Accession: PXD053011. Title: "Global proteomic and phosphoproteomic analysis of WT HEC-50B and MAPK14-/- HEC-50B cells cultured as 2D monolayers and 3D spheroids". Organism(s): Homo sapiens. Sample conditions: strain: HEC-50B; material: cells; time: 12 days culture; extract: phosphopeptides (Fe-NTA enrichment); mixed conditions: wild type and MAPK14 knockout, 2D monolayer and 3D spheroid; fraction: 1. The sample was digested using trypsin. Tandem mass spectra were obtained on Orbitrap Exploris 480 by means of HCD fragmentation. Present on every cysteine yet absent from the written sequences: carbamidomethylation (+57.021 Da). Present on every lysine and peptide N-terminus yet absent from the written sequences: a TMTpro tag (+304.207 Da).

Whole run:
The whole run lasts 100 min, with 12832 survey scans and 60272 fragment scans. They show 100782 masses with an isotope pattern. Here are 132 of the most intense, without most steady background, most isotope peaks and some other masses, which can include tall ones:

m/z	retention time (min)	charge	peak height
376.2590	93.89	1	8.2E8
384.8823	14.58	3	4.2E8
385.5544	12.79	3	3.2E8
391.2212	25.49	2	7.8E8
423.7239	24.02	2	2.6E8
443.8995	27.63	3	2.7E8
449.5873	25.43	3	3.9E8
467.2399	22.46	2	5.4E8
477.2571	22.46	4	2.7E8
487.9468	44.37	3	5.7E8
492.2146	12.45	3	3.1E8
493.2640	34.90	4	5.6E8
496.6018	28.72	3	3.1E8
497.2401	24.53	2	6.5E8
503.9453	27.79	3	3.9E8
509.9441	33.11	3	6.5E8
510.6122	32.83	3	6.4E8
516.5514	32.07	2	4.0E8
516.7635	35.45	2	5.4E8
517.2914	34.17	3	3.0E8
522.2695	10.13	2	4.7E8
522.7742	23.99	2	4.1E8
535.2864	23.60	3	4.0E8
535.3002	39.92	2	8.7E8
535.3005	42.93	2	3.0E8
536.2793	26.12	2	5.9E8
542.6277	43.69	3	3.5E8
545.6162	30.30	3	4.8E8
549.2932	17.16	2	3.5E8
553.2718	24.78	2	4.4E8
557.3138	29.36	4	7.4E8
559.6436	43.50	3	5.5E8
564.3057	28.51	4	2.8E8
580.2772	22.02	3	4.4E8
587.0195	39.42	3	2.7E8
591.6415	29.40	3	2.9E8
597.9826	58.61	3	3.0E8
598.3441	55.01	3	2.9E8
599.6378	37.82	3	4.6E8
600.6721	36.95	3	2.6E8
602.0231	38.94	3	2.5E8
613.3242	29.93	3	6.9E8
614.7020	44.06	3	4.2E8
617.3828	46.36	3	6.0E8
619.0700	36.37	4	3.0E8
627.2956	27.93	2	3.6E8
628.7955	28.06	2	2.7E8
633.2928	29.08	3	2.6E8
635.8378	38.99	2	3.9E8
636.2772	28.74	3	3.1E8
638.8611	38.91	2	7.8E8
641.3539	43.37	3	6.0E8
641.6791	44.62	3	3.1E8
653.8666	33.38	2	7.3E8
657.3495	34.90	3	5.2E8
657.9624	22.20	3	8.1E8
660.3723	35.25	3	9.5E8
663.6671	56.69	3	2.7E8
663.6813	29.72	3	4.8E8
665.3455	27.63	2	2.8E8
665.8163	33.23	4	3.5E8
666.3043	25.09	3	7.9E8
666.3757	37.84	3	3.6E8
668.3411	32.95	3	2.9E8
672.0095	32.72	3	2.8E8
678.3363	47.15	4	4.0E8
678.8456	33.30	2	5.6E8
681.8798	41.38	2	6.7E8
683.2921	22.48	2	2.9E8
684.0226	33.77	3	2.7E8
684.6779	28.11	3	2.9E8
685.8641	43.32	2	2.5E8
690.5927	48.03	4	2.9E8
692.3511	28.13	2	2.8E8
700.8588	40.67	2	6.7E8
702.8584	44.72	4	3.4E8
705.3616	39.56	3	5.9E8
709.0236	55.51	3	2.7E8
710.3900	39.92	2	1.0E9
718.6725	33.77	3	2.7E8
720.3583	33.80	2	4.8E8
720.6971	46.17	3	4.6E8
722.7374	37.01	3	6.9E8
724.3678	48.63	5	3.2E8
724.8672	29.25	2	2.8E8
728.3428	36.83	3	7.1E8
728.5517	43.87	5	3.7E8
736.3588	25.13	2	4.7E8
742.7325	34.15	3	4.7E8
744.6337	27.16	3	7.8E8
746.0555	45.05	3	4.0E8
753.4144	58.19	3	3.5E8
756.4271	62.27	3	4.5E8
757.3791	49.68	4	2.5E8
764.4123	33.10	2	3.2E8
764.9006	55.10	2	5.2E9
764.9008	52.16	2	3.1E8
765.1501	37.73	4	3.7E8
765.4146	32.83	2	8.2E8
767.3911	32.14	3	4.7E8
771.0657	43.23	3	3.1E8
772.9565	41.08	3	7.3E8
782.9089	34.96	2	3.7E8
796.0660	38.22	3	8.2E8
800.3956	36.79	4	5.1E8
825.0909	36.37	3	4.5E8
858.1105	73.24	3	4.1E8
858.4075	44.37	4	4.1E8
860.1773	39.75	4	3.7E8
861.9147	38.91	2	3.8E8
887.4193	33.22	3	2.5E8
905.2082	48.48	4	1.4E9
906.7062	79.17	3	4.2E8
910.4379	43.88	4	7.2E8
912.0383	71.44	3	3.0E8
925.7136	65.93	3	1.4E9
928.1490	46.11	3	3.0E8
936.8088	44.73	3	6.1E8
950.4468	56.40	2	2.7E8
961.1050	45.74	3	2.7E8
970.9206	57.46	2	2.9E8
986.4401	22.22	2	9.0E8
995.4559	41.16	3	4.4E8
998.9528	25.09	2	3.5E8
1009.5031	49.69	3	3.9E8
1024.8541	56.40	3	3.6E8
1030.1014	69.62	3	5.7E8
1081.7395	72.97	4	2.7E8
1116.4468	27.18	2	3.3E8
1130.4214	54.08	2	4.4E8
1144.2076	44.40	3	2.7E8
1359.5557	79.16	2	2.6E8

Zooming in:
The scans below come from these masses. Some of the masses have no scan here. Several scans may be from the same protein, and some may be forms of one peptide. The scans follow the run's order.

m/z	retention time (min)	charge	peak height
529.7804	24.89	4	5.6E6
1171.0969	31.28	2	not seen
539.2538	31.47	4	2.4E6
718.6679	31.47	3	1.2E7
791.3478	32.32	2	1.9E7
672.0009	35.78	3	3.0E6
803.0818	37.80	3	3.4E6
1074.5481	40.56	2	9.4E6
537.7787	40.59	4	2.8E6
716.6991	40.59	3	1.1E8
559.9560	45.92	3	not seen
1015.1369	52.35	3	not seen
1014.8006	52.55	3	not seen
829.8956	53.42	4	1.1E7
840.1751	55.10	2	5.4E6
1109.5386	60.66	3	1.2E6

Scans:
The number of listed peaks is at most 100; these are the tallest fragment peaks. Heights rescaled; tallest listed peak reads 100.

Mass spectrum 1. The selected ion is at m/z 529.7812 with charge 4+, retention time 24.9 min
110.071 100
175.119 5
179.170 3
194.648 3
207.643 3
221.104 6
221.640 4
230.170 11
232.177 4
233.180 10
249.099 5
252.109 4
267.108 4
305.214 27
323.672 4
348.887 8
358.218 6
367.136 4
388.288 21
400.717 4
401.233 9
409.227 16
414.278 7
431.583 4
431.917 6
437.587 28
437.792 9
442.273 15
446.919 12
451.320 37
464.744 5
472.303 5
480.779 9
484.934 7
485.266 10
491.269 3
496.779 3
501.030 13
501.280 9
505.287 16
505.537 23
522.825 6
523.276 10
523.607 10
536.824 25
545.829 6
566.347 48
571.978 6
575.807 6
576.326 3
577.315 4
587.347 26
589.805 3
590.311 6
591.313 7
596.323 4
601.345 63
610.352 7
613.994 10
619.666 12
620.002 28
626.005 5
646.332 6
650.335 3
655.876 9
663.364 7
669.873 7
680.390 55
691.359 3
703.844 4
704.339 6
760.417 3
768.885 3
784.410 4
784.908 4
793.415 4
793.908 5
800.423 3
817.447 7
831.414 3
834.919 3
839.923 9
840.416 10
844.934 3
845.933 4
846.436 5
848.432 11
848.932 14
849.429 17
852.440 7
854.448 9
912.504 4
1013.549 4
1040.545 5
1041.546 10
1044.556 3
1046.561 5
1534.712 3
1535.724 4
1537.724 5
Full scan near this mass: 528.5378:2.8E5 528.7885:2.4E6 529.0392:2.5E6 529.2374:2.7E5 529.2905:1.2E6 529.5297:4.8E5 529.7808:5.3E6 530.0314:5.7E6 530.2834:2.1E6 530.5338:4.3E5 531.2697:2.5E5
Assignment: HKS[Phospho]EEHNDK
Match probability: 0.99
From: Arginine/serine-rich coiled-coil protein 2 (RSRC2, Q7L4I2)
Fragment matches: Imm-H 110.071; b1^2 221.640; internal-EH-H2O 249.099; internal-HN 252.109; internal-EH 267.108; whole tag 305.214; internal-HND 367.136; y4-NH3^2 400.717; y4^2 409.227; a1 414.278; b2^2 437.792; b1 442.273; y1 451.320; y5-H2O^2 464.744; b3-H3PO4^2 472.303; parent-H3PO4^4 505.287; parent-H3PO4^4+i 505.537; b4-H3PO4^2 536.824; y2 566.347; b5-H3PO4^2 601.345; b5^2 650.335; y3-NH3 663.364; b6-H3PO4^2 669.873; y3 680.390; b8-H3PO4^2 784.410; b8-H3PO4^2+i 784.908; y4-NH3 800.423; y4 817.447

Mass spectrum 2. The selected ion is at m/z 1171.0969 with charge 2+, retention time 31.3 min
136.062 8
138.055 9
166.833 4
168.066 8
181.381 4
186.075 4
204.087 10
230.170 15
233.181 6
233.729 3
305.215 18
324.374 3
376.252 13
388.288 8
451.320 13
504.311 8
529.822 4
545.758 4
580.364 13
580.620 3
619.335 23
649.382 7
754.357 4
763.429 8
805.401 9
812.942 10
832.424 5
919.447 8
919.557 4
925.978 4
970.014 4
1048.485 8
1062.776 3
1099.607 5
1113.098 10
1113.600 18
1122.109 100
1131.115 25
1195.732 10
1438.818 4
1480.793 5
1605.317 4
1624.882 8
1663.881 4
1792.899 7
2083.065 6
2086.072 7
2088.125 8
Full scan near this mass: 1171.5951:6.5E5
Assignment: AQDGENEKNS[Phospho]EK
Match probability: 0.99
From: SWI/SNF complex subunit SMARCC1 (SMARCC1, Q92922)
Fragment matches: whole tag 305.215; b1 376.252; y1 451.320; b2 504.311; y2 580.364; b3 619.335; y3-H3PO4 649.382; y4-H3PO4 763.429; b5 805.401; y9-H3PO4^2 812.942; b10-H3PO4^2 832.424; b6 919.447; b7 1048.485; parent-H3PO4^2 1122.109; y5-H3PO4 1195.732; y7-H3PO4 1438.818; b8 1480.793; y9-H3PO4 1624.882; b11-H3PO4 1792.899

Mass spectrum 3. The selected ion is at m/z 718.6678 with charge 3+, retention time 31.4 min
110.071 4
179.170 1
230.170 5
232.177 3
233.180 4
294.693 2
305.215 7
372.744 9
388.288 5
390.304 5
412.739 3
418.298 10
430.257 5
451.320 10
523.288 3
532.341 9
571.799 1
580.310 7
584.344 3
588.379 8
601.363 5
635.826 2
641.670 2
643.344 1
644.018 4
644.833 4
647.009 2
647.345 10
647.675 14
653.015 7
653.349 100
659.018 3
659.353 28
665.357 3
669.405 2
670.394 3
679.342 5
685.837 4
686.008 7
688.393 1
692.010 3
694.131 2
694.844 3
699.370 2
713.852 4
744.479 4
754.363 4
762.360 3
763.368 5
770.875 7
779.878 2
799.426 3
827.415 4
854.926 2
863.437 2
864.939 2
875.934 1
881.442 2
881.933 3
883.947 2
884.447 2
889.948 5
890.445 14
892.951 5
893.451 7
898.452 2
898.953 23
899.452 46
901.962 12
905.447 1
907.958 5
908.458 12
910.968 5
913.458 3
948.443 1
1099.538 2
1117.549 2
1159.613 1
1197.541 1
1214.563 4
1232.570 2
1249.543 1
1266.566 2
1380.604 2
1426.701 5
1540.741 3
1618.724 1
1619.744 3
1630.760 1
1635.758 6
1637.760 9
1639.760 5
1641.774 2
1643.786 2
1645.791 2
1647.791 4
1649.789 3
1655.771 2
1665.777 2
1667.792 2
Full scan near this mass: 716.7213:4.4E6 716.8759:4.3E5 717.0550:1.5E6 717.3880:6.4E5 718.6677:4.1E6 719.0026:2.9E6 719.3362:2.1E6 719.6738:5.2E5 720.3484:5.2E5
Assignment: LNS[Phospho]S[Phospho]ENGEDRHK
Match probability: 0.99
From: Arginine/serine-rich coiled-coil protein 2 (RSRC2, Q7L4I2)
Fragment matches: Imm-H 110.071; y2^2 294.693; whole tag 305.215; y3^2 372.744; a1 390.304; b1 418.298; y4^2 430.257; y1 451.320; y6^2 523.288; b2 532.341; y7-NH3^2 571.799; y7^2 580.310; y2 588.379; b3-H3PO4 601.363; y8-H2O^2 635.826; y8^2 644.833; y9-H3PO4^2 679.342; parent-H3PO4^3 686.008; y3 744.479; y7 1159.613

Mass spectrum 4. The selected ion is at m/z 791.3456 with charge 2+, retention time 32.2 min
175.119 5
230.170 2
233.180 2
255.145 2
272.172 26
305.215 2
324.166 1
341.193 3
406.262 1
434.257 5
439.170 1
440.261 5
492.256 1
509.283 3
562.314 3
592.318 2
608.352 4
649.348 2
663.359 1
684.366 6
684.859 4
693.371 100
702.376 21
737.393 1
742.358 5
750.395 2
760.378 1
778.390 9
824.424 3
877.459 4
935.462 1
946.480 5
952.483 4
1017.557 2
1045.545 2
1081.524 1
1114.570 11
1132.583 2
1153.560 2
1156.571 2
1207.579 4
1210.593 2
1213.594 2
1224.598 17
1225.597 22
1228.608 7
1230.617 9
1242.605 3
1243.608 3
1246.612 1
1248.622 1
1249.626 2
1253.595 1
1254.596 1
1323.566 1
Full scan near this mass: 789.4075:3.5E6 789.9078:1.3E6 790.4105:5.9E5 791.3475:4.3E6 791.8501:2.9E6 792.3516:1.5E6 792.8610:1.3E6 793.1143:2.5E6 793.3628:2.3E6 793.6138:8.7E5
Assignment: EQSEVS[Phospho]VS[Phospho]PR
Match probability: 0.99
From: Arginine/serine-rich coiled-coil protein 2 (RSRC2, Q7L4I2)
Fragment matches: y1 175.119; y2-NH3 255.145; y2 272.172; whole tag 305.215; y3-H3PO4 341.193; a1 406.262; b1 434.257; y3 439.170; y4-H3PO4 440.261; b2 562.314; b3 649.348; parent-H3PO4^2 742.358; a4 750.395; b4-H2O 760.378; b4 778.390; b5 877.459; b6-H3PO4 946.480; b7-H3PO4 1045.545

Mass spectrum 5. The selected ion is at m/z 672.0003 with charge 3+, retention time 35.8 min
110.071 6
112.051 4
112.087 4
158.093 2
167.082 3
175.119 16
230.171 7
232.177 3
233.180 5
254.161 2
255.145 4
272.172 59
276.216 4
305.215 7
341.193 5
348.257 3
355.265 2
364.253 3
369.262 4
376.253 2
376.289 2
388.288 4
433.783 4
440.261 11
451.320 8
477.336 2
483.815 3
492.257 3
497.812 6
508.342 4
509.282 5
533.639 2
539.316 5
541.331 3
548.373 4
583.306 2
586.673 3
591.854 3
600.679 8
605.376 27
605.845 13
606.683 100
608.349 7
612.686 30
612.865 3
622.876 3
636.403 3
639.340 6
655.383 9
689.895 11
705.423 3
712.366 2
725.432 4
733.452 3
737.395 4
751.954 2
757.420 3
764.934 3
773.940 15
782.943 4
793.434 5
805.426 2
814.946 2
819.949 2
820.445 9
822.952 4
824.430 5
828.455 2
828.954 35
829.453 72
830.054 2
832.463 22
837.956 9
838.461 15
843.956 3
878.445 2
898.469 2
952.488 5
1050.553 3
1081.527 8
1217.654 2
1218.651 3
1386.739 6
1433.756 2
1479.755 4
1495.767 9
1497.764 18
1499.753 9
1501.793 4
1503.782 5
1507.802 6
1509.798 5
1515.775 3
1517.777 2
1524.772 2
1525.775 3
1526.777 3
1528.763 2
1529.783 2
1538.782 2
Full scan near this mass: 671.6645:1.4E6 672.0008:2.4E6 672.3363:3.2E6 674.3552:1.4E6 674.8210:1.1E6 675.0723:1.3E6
Assignment: KEQSEVS[Phospho]VS[Phospho]PR
Match probability: 0.99
From: Arginine/serine-rich coiled-coil protein 2 (RSRC2, Q7L4I2)
Fragment matches: Imm-R-NH3 112.087; y1-NH3 158.093; y1 175.119; y2-H2O 254.161; y2-NH3 255.145; y2 272.172; whole tag 305.215; y3-H3PO4 341.193; b1^2 369.262; b2^2 433.783; y4-H3PO4 440.261; b3^2 497.812; b4^2 541.331; b5^2 605.845; parent-H3PO4^3 639.340; b6^2 655.383; b7-H3PO4^2 689.895

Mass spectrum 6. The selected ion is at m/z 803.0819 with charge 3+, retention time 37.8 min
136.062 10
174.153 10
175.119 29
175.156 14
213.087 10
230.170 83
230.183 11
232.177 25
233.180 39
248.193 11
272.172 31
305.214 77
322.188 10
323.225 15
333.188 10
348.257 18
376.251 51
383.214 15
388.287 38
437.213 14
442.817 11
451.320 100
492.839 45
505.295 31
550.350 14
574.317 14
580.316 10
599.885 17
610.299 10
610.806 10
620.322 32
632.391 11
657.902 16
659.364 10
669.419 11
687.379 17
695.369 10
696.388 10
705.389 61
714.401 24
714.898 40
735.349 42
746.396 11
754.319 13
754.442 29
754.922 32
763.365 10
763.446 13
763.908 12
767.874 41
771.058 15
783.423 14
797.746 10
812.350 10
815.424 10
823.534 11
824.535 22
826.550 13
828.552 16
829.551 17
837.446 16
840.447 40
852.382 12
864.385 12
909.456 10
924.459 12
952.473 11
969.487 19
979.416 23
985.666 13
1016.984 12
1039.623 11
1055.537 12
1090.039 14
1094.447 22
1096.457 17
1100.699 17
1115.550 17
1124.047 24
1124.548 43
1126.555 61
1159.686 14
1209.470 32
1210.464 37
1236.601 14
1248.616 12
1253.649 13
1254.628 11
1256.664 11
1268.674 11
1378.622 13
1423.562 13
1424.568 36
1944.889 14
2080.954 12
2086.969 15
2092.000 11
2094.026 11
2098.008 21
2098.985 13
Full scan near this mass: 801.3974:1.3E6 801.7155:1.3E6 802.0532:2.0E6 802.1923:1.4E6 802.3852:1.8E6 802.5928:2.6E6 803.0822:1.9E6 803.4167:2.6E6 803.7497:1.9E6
Assignment: AEDDEDDDVDTKK
Match probability: 0.99
From: Prothymosin alpha (PTMA, P06454)
Fragment matches: whole tag 305.214; a1 348.257; b1 376.251; y1 451.320; y3^2 492.839; b2 505.295; y4^2 550.350; y5^2 599.885; b3 620.322; b4 735.349; y8-NH3^2 763.908; b5 864.385; b6 979.416; b7 1094.447; b8 1209.470; b8+i 1210.464; b10 1423.562

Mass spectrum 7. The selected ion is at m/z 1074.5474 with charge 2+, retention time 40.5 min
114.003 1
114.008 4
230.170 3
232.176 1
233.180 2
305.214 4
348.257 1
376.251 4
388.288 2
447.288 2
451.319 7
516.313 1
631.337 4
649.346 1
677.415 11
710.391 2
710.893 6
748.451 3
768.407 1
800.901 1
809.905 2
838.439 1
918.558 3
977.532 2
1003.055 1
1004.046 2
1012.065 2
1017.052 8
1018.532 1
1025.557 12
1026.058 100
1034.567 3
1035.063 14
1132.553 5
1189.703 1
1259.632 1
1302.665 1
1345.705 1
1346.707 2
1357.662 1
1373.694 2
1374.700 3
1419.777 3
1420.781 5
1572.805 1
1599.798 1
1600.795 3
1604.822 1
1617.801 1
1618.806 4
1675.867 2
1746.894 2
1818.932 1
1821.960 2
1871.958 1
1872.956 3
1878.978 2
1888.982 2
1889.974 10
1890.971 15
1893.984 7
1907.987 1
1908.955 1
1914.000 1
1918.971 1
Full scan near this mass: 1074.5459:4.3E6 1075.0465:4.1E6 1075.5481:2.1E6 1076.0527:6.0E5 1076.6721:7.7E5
Assignment: AAS[Phospho]DTERDGLAPEK
Match probability: 0.98
From: Arginine/serine-rich coiled-coil protein 2 (RSRC2, Q7L4I2)
Fragment matches: whole tag 305.214; a1 348.257; b1 376.251; b2 447.288; y1 451.319; b3-H3PO4 516.313; b4-H3PO4 631.337; y3 677.415; y10^2 710.391; y4 748.451; y6 918.558; parent-H3PO4^2 1025.557; b8-H3PO4 1132.553; b10-H3PO4 1302.665; b11-H3PO4 1373.694; y10 1419.777; y10+i 1420.781; b13-H3PO4 1599.798

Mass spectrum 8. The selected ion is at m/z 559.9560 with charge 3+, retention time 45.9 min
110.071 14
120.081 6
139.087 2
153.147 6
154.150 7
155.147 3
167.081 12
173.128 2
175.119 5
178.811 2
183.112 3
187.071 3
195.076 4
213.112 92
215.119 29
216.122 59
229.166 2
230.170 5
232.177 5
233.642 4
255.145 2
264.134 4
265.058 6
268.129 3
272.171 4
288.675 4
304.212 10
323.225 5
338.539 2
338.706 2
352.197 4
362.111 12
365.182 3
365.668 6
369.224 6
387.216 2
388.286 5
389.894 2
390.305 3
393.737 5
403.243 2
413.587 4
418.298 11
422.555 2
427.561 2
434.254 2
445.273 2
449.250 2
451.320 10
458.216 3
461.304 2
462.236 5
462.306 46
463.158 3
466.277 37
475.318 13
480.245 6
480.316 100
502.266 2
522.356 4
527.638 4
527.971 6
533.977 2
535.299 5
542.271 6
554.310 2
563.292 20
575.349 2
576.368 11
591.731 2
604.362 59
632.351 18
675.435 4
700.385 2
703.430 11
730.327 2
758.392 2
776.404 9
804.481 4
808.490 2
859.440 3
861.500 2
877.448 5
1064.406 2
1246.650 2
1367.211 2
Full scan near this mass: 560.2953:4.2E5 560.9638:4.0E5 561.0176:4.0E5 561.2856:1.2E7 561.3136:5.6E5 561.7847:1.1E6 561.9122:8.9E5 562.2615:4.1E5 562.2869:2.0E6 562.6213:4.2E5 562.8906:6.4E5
Assignment: LGEVTGSPS[Phospho]PPPR
Match probability: 0.99
From: Isoform 3 of Sorbin and SH3 domain-containing protein 2 (SORBS2, O94875-3) (or a close relative)
Fragment matches: y1 175.119; y4^2 233.642; y2-NH3 255.145; y2 272.171; y3-NH3 352.197; internal-PS[Phospho]P 362.111; y6^2 365.668; y3 369.224; a1 390.305; b1 418.298; y4-NH3 449.250; y4 466.277; b2 475.318; y5-H3PO4 535.299; a3 576.368; b3 604.362; y6-H3PO4 632.351; a4 675.435; b4 703.430; y6 730.327; y8-H3PO4 776.404; b5 804.481; b6 861.500; y9-H3PO4 877.448

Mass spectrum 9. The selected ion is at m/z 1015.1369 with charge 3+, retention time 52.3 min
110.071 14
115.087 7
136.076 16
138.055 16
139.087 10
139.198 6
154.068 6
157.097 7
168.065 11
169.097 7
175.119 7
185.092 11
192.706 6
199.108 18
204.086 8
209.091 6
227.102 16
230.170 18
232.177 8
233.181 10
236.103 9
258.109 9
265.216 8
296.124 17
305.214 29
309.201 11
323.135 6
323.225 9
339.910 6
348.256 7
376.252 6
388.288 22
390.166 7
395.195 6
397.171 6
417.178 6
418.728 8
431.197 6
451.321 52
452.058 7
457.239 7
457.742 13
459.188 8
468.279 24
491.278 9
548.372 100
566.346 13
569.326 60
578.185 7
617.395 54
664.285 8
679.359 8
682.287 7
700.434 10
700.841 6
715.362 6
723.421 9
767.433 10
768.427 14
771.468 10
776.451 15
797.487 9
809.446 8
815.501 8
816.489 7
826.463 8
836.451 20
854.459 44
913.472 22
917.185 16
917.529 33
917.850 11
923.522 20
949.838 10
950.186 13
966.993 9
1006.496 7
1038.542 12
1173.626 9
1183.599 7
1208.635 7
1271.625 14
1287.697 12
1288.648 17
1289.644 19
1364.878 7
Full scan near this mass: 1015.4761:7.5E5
Assignment: YTPTSPSYSPSSPEYT[Phospho]PTS[Phospho]PK picked at isotope +1
Match probability: 0.45
Next best: YTPTSPSYSPSS[Phospho]PEYTPTS[Phospho]PK picked at isotope +1 (0.35); YTPTSPSYSPS[Phospho]SPEYTPTS[Phospho]PK picked at isotope +1 (0.10); YTPTSPSYSPSSPEY[Phospho]TPTS[Phospho]PK picked at isotope +1 (0.05)
These differ only in where the modification sits.
From: DNA-directed RNA polymerase II subunit RPB1 (POLR2A, P24928)
Fragment matches, taking the likeliest candidate: Imm-Y 136.076; whole tag 305.214; y3-H3PO4^2 309.201; internal-PEY 390.166; y1 451.321; y5^2 457.239; y5^2+i 457.742; b1 468.279; y2 548.372; b2 569.326; y3-H3PO4 617.395; b4 767.433; y5-H3PO4 815.501; a5 826.463; b5-H2O 836.451; b5 854.459; y5 913.472; b7 1038.542; b8-H2O 1183.599; b9 1288.648; b9+i 1289.644

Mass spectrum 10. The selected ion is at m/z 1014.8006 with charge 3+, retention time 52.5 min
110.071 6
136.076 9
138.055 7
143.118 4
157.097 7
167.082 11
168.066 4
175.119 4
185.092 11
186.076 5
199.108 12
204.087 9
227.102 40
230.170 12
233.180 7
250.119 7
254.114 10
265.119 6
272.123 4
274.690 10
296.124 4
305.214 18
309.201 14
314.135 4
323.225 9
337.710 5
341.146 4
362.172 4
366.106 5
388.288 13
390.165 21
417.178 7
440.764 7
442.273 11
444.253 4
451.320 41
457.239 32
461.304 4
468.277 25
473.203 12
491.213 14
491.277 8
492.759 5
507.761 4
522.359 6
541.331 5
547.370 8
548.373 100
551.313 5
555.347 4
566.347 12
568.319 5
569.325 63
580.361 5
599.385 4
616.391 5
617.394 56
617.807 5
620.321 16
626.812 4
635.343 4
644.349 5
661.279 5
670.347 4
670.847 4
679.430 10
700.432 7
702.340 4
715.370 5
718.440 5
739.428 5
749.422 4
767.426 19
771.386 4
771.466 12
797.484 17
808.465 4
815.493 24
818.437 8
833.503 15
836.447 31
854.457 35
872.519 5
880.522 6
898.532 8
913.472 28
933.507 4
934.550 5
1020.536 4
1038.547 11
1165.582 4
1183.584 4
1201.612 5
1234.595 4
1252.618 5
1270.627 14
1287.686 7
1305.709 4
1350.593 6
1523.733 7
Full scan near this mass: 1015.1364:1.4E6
Assignment: YTPTSPSYS[Phospho]PSSPEYTPTS[Phospho]PK
Match probability: 0.65
Next best: YTPTSPSYSPSS[Phospho]PEYTPTS[Phospho]PK (0.25); YTPTSPSYSPS[Phospho]SPEYTPTS[Phospho]PK (0.05)
These differ only in where the modification sits.
From: DNA-directed RNA polymerase II subunit RPB1 (POLR2A, P24928)
Fragment matches, taking the likeliest candidate: Imm-Y 136.076; internal-SP-CO 157.097; internal-SP-H2O 167.082; internal-SP 185.092; internal-TP 199.108; internal-PE 227.102; internal-SPS-H2O 254.114; internal-YT 265.119; internal-SPS 272.123; y2^2 274.690; internal-SPE-H2O 296.124; whole tag 305.214; y3-H3PO4^2 309.201; internal-SPE 314.135; internal-YTP 362.172; internal-PTS[Phospho] 366.106; internal-PEY 390.165; y1 451.320; y5^2 457.239; b1 468.277; internal-PEYT 491.213; y6^2 507.761; a2 541.331; y2 548.373; b2-H2O 551.313; b2 569.325; y3-H3PO4 617.394; internal-PSSPEY 661.279; y9^2 702.340; y3 715.370; y4-H3PO4 718.440; a4 739.428; b4 767.426; y5-H3PO4 815.493; b5-H2O 836.447; b5 854.457; y5 913.472; b6-H2O 933.507; b7-H2O 1020.536; b7 1038.547; b8-H2O 1183.584; b8 1201.612; b9-H3PO4 1270.627; y9-H3PO4 1305.709; b9-H2O 1350.593

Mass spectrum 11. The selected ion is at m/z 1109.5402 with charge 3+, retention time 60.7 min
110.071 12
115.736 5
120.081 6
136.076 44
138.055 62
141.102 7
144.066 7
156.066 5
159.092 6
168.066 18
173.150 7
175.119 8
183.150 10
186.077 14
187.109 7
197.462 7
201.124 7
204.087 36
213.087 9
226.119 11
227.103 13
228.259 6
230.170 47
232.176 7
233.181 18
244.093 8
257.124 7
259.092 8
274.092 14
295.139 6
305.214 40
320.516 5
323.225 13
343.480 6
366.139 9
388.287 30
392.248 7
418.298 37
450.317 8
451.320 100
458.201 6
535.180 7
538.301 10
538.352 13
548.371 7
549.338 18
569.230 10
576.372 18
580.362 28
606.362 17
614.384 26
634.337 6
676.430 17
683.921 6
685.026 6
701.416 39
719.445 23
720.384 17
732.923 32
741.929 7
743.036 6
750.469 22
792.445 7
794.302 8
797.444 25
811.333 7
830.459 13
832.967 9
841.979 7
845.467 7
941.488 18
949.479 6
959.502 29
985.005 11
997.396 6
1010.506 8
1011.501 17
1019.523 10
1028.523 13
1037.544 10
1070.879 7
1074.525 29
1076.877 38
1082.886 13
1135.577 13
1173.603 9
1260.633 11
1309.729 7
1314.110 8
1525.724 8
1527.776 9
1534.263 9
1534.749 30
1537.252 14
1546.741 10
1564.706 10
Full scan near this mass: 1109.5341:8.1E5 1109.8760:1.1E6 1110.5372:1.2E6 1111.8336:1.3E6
Assignment: LMGIKS[Phospho]EDEAGCSSVDEESYK
Match probability: 0.98
From: Arginine/serine-rich coiled-coil protein 2 (RSRC2, Q7L4I2)
Fragment matches: Imm-Y 136.076; internal-SV 187.109; internal-EE 259.092; whole tag 305.214; b1 418.298; y1 451.320; b2 549.338; b5^2 576.372; b3 606.362; y2 614.384; y3 701.416; b4 719.445; b8-H3PO4^2 732.923; b9-H3PO4^2 797.444; y4 830.459; b10-H3PO4^2 832.967; y5-H2O 941.488; y5 959.502; b13-H3PO4^2 985.005; b14-H3PO4^2 1028.523; y6 1074.525; parent-H3PO4^3 1076.877; b16-H3PO4^2 1135.577; y7 1173.603; y8 1260.633; y11 1564.706

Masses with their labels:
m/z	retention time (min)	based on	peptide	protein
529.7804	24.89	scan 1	HKS[Phospho]EEHNDK	RSRC2
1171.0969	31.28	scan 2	AQDGENEKNS[Phospho]EK	SMARCC1
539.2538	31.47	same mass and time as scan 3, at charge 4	LNS[Phospho]S[Phospho]ENGEDRHK	RSRC2
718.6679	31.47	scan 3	LNS[Phospho]S[Phospho]ENGEDRHK	RSRC2
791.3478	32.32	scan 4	EQSEVS[Phospho]VS[Phospho]PR	RSRC2
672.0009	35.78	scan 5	KEQSEVS[Phospho]VS[Phospho]PR	RSRC2
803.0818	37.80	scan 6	AEDDEDDDVDTKK	PTMA
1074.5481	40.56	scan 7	AAS[Phospho]DTERDGLAPEK	RSRC2
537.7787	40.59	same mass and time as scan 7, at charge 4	AAS[Phospho]DTERDGLAPEK	RSRC2
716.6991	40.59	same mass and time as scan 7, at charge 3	AAS[Phospho]DTERDGLAPEK	RSRC2
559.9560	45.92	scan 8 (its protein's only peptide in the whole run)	LGEVTGSPS[Phospho]PPPR	SORBS2 (or a close relative) (rests on one peptide)
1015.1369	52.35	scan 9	YTPTSPSYSPSSPEYT[Phospho]PTS[Phospho]PK picked at isotope +1 (site uncertain)	POLR2A
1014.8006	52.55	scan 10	YTPTSPSYS[Phospho]PSSPEYTPTS[Phospho]PK (site uncertain)	POLR2A
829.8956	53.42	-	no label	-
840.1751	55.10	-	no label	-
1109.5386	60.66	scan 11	LMGIKS[Phospho]EDEAGCSSVDEESYK	RSRC2

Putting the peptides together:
- Scans 1, 3, 4, 5, 7 and 11: 6 peptides of Arginine/serine-rich coiled-coil protein 2 (RSRC2, Q7L4I2). These scans cover residues 2-15, 24-34, 83-91, 102-113 and 371-391 of its 434 residues.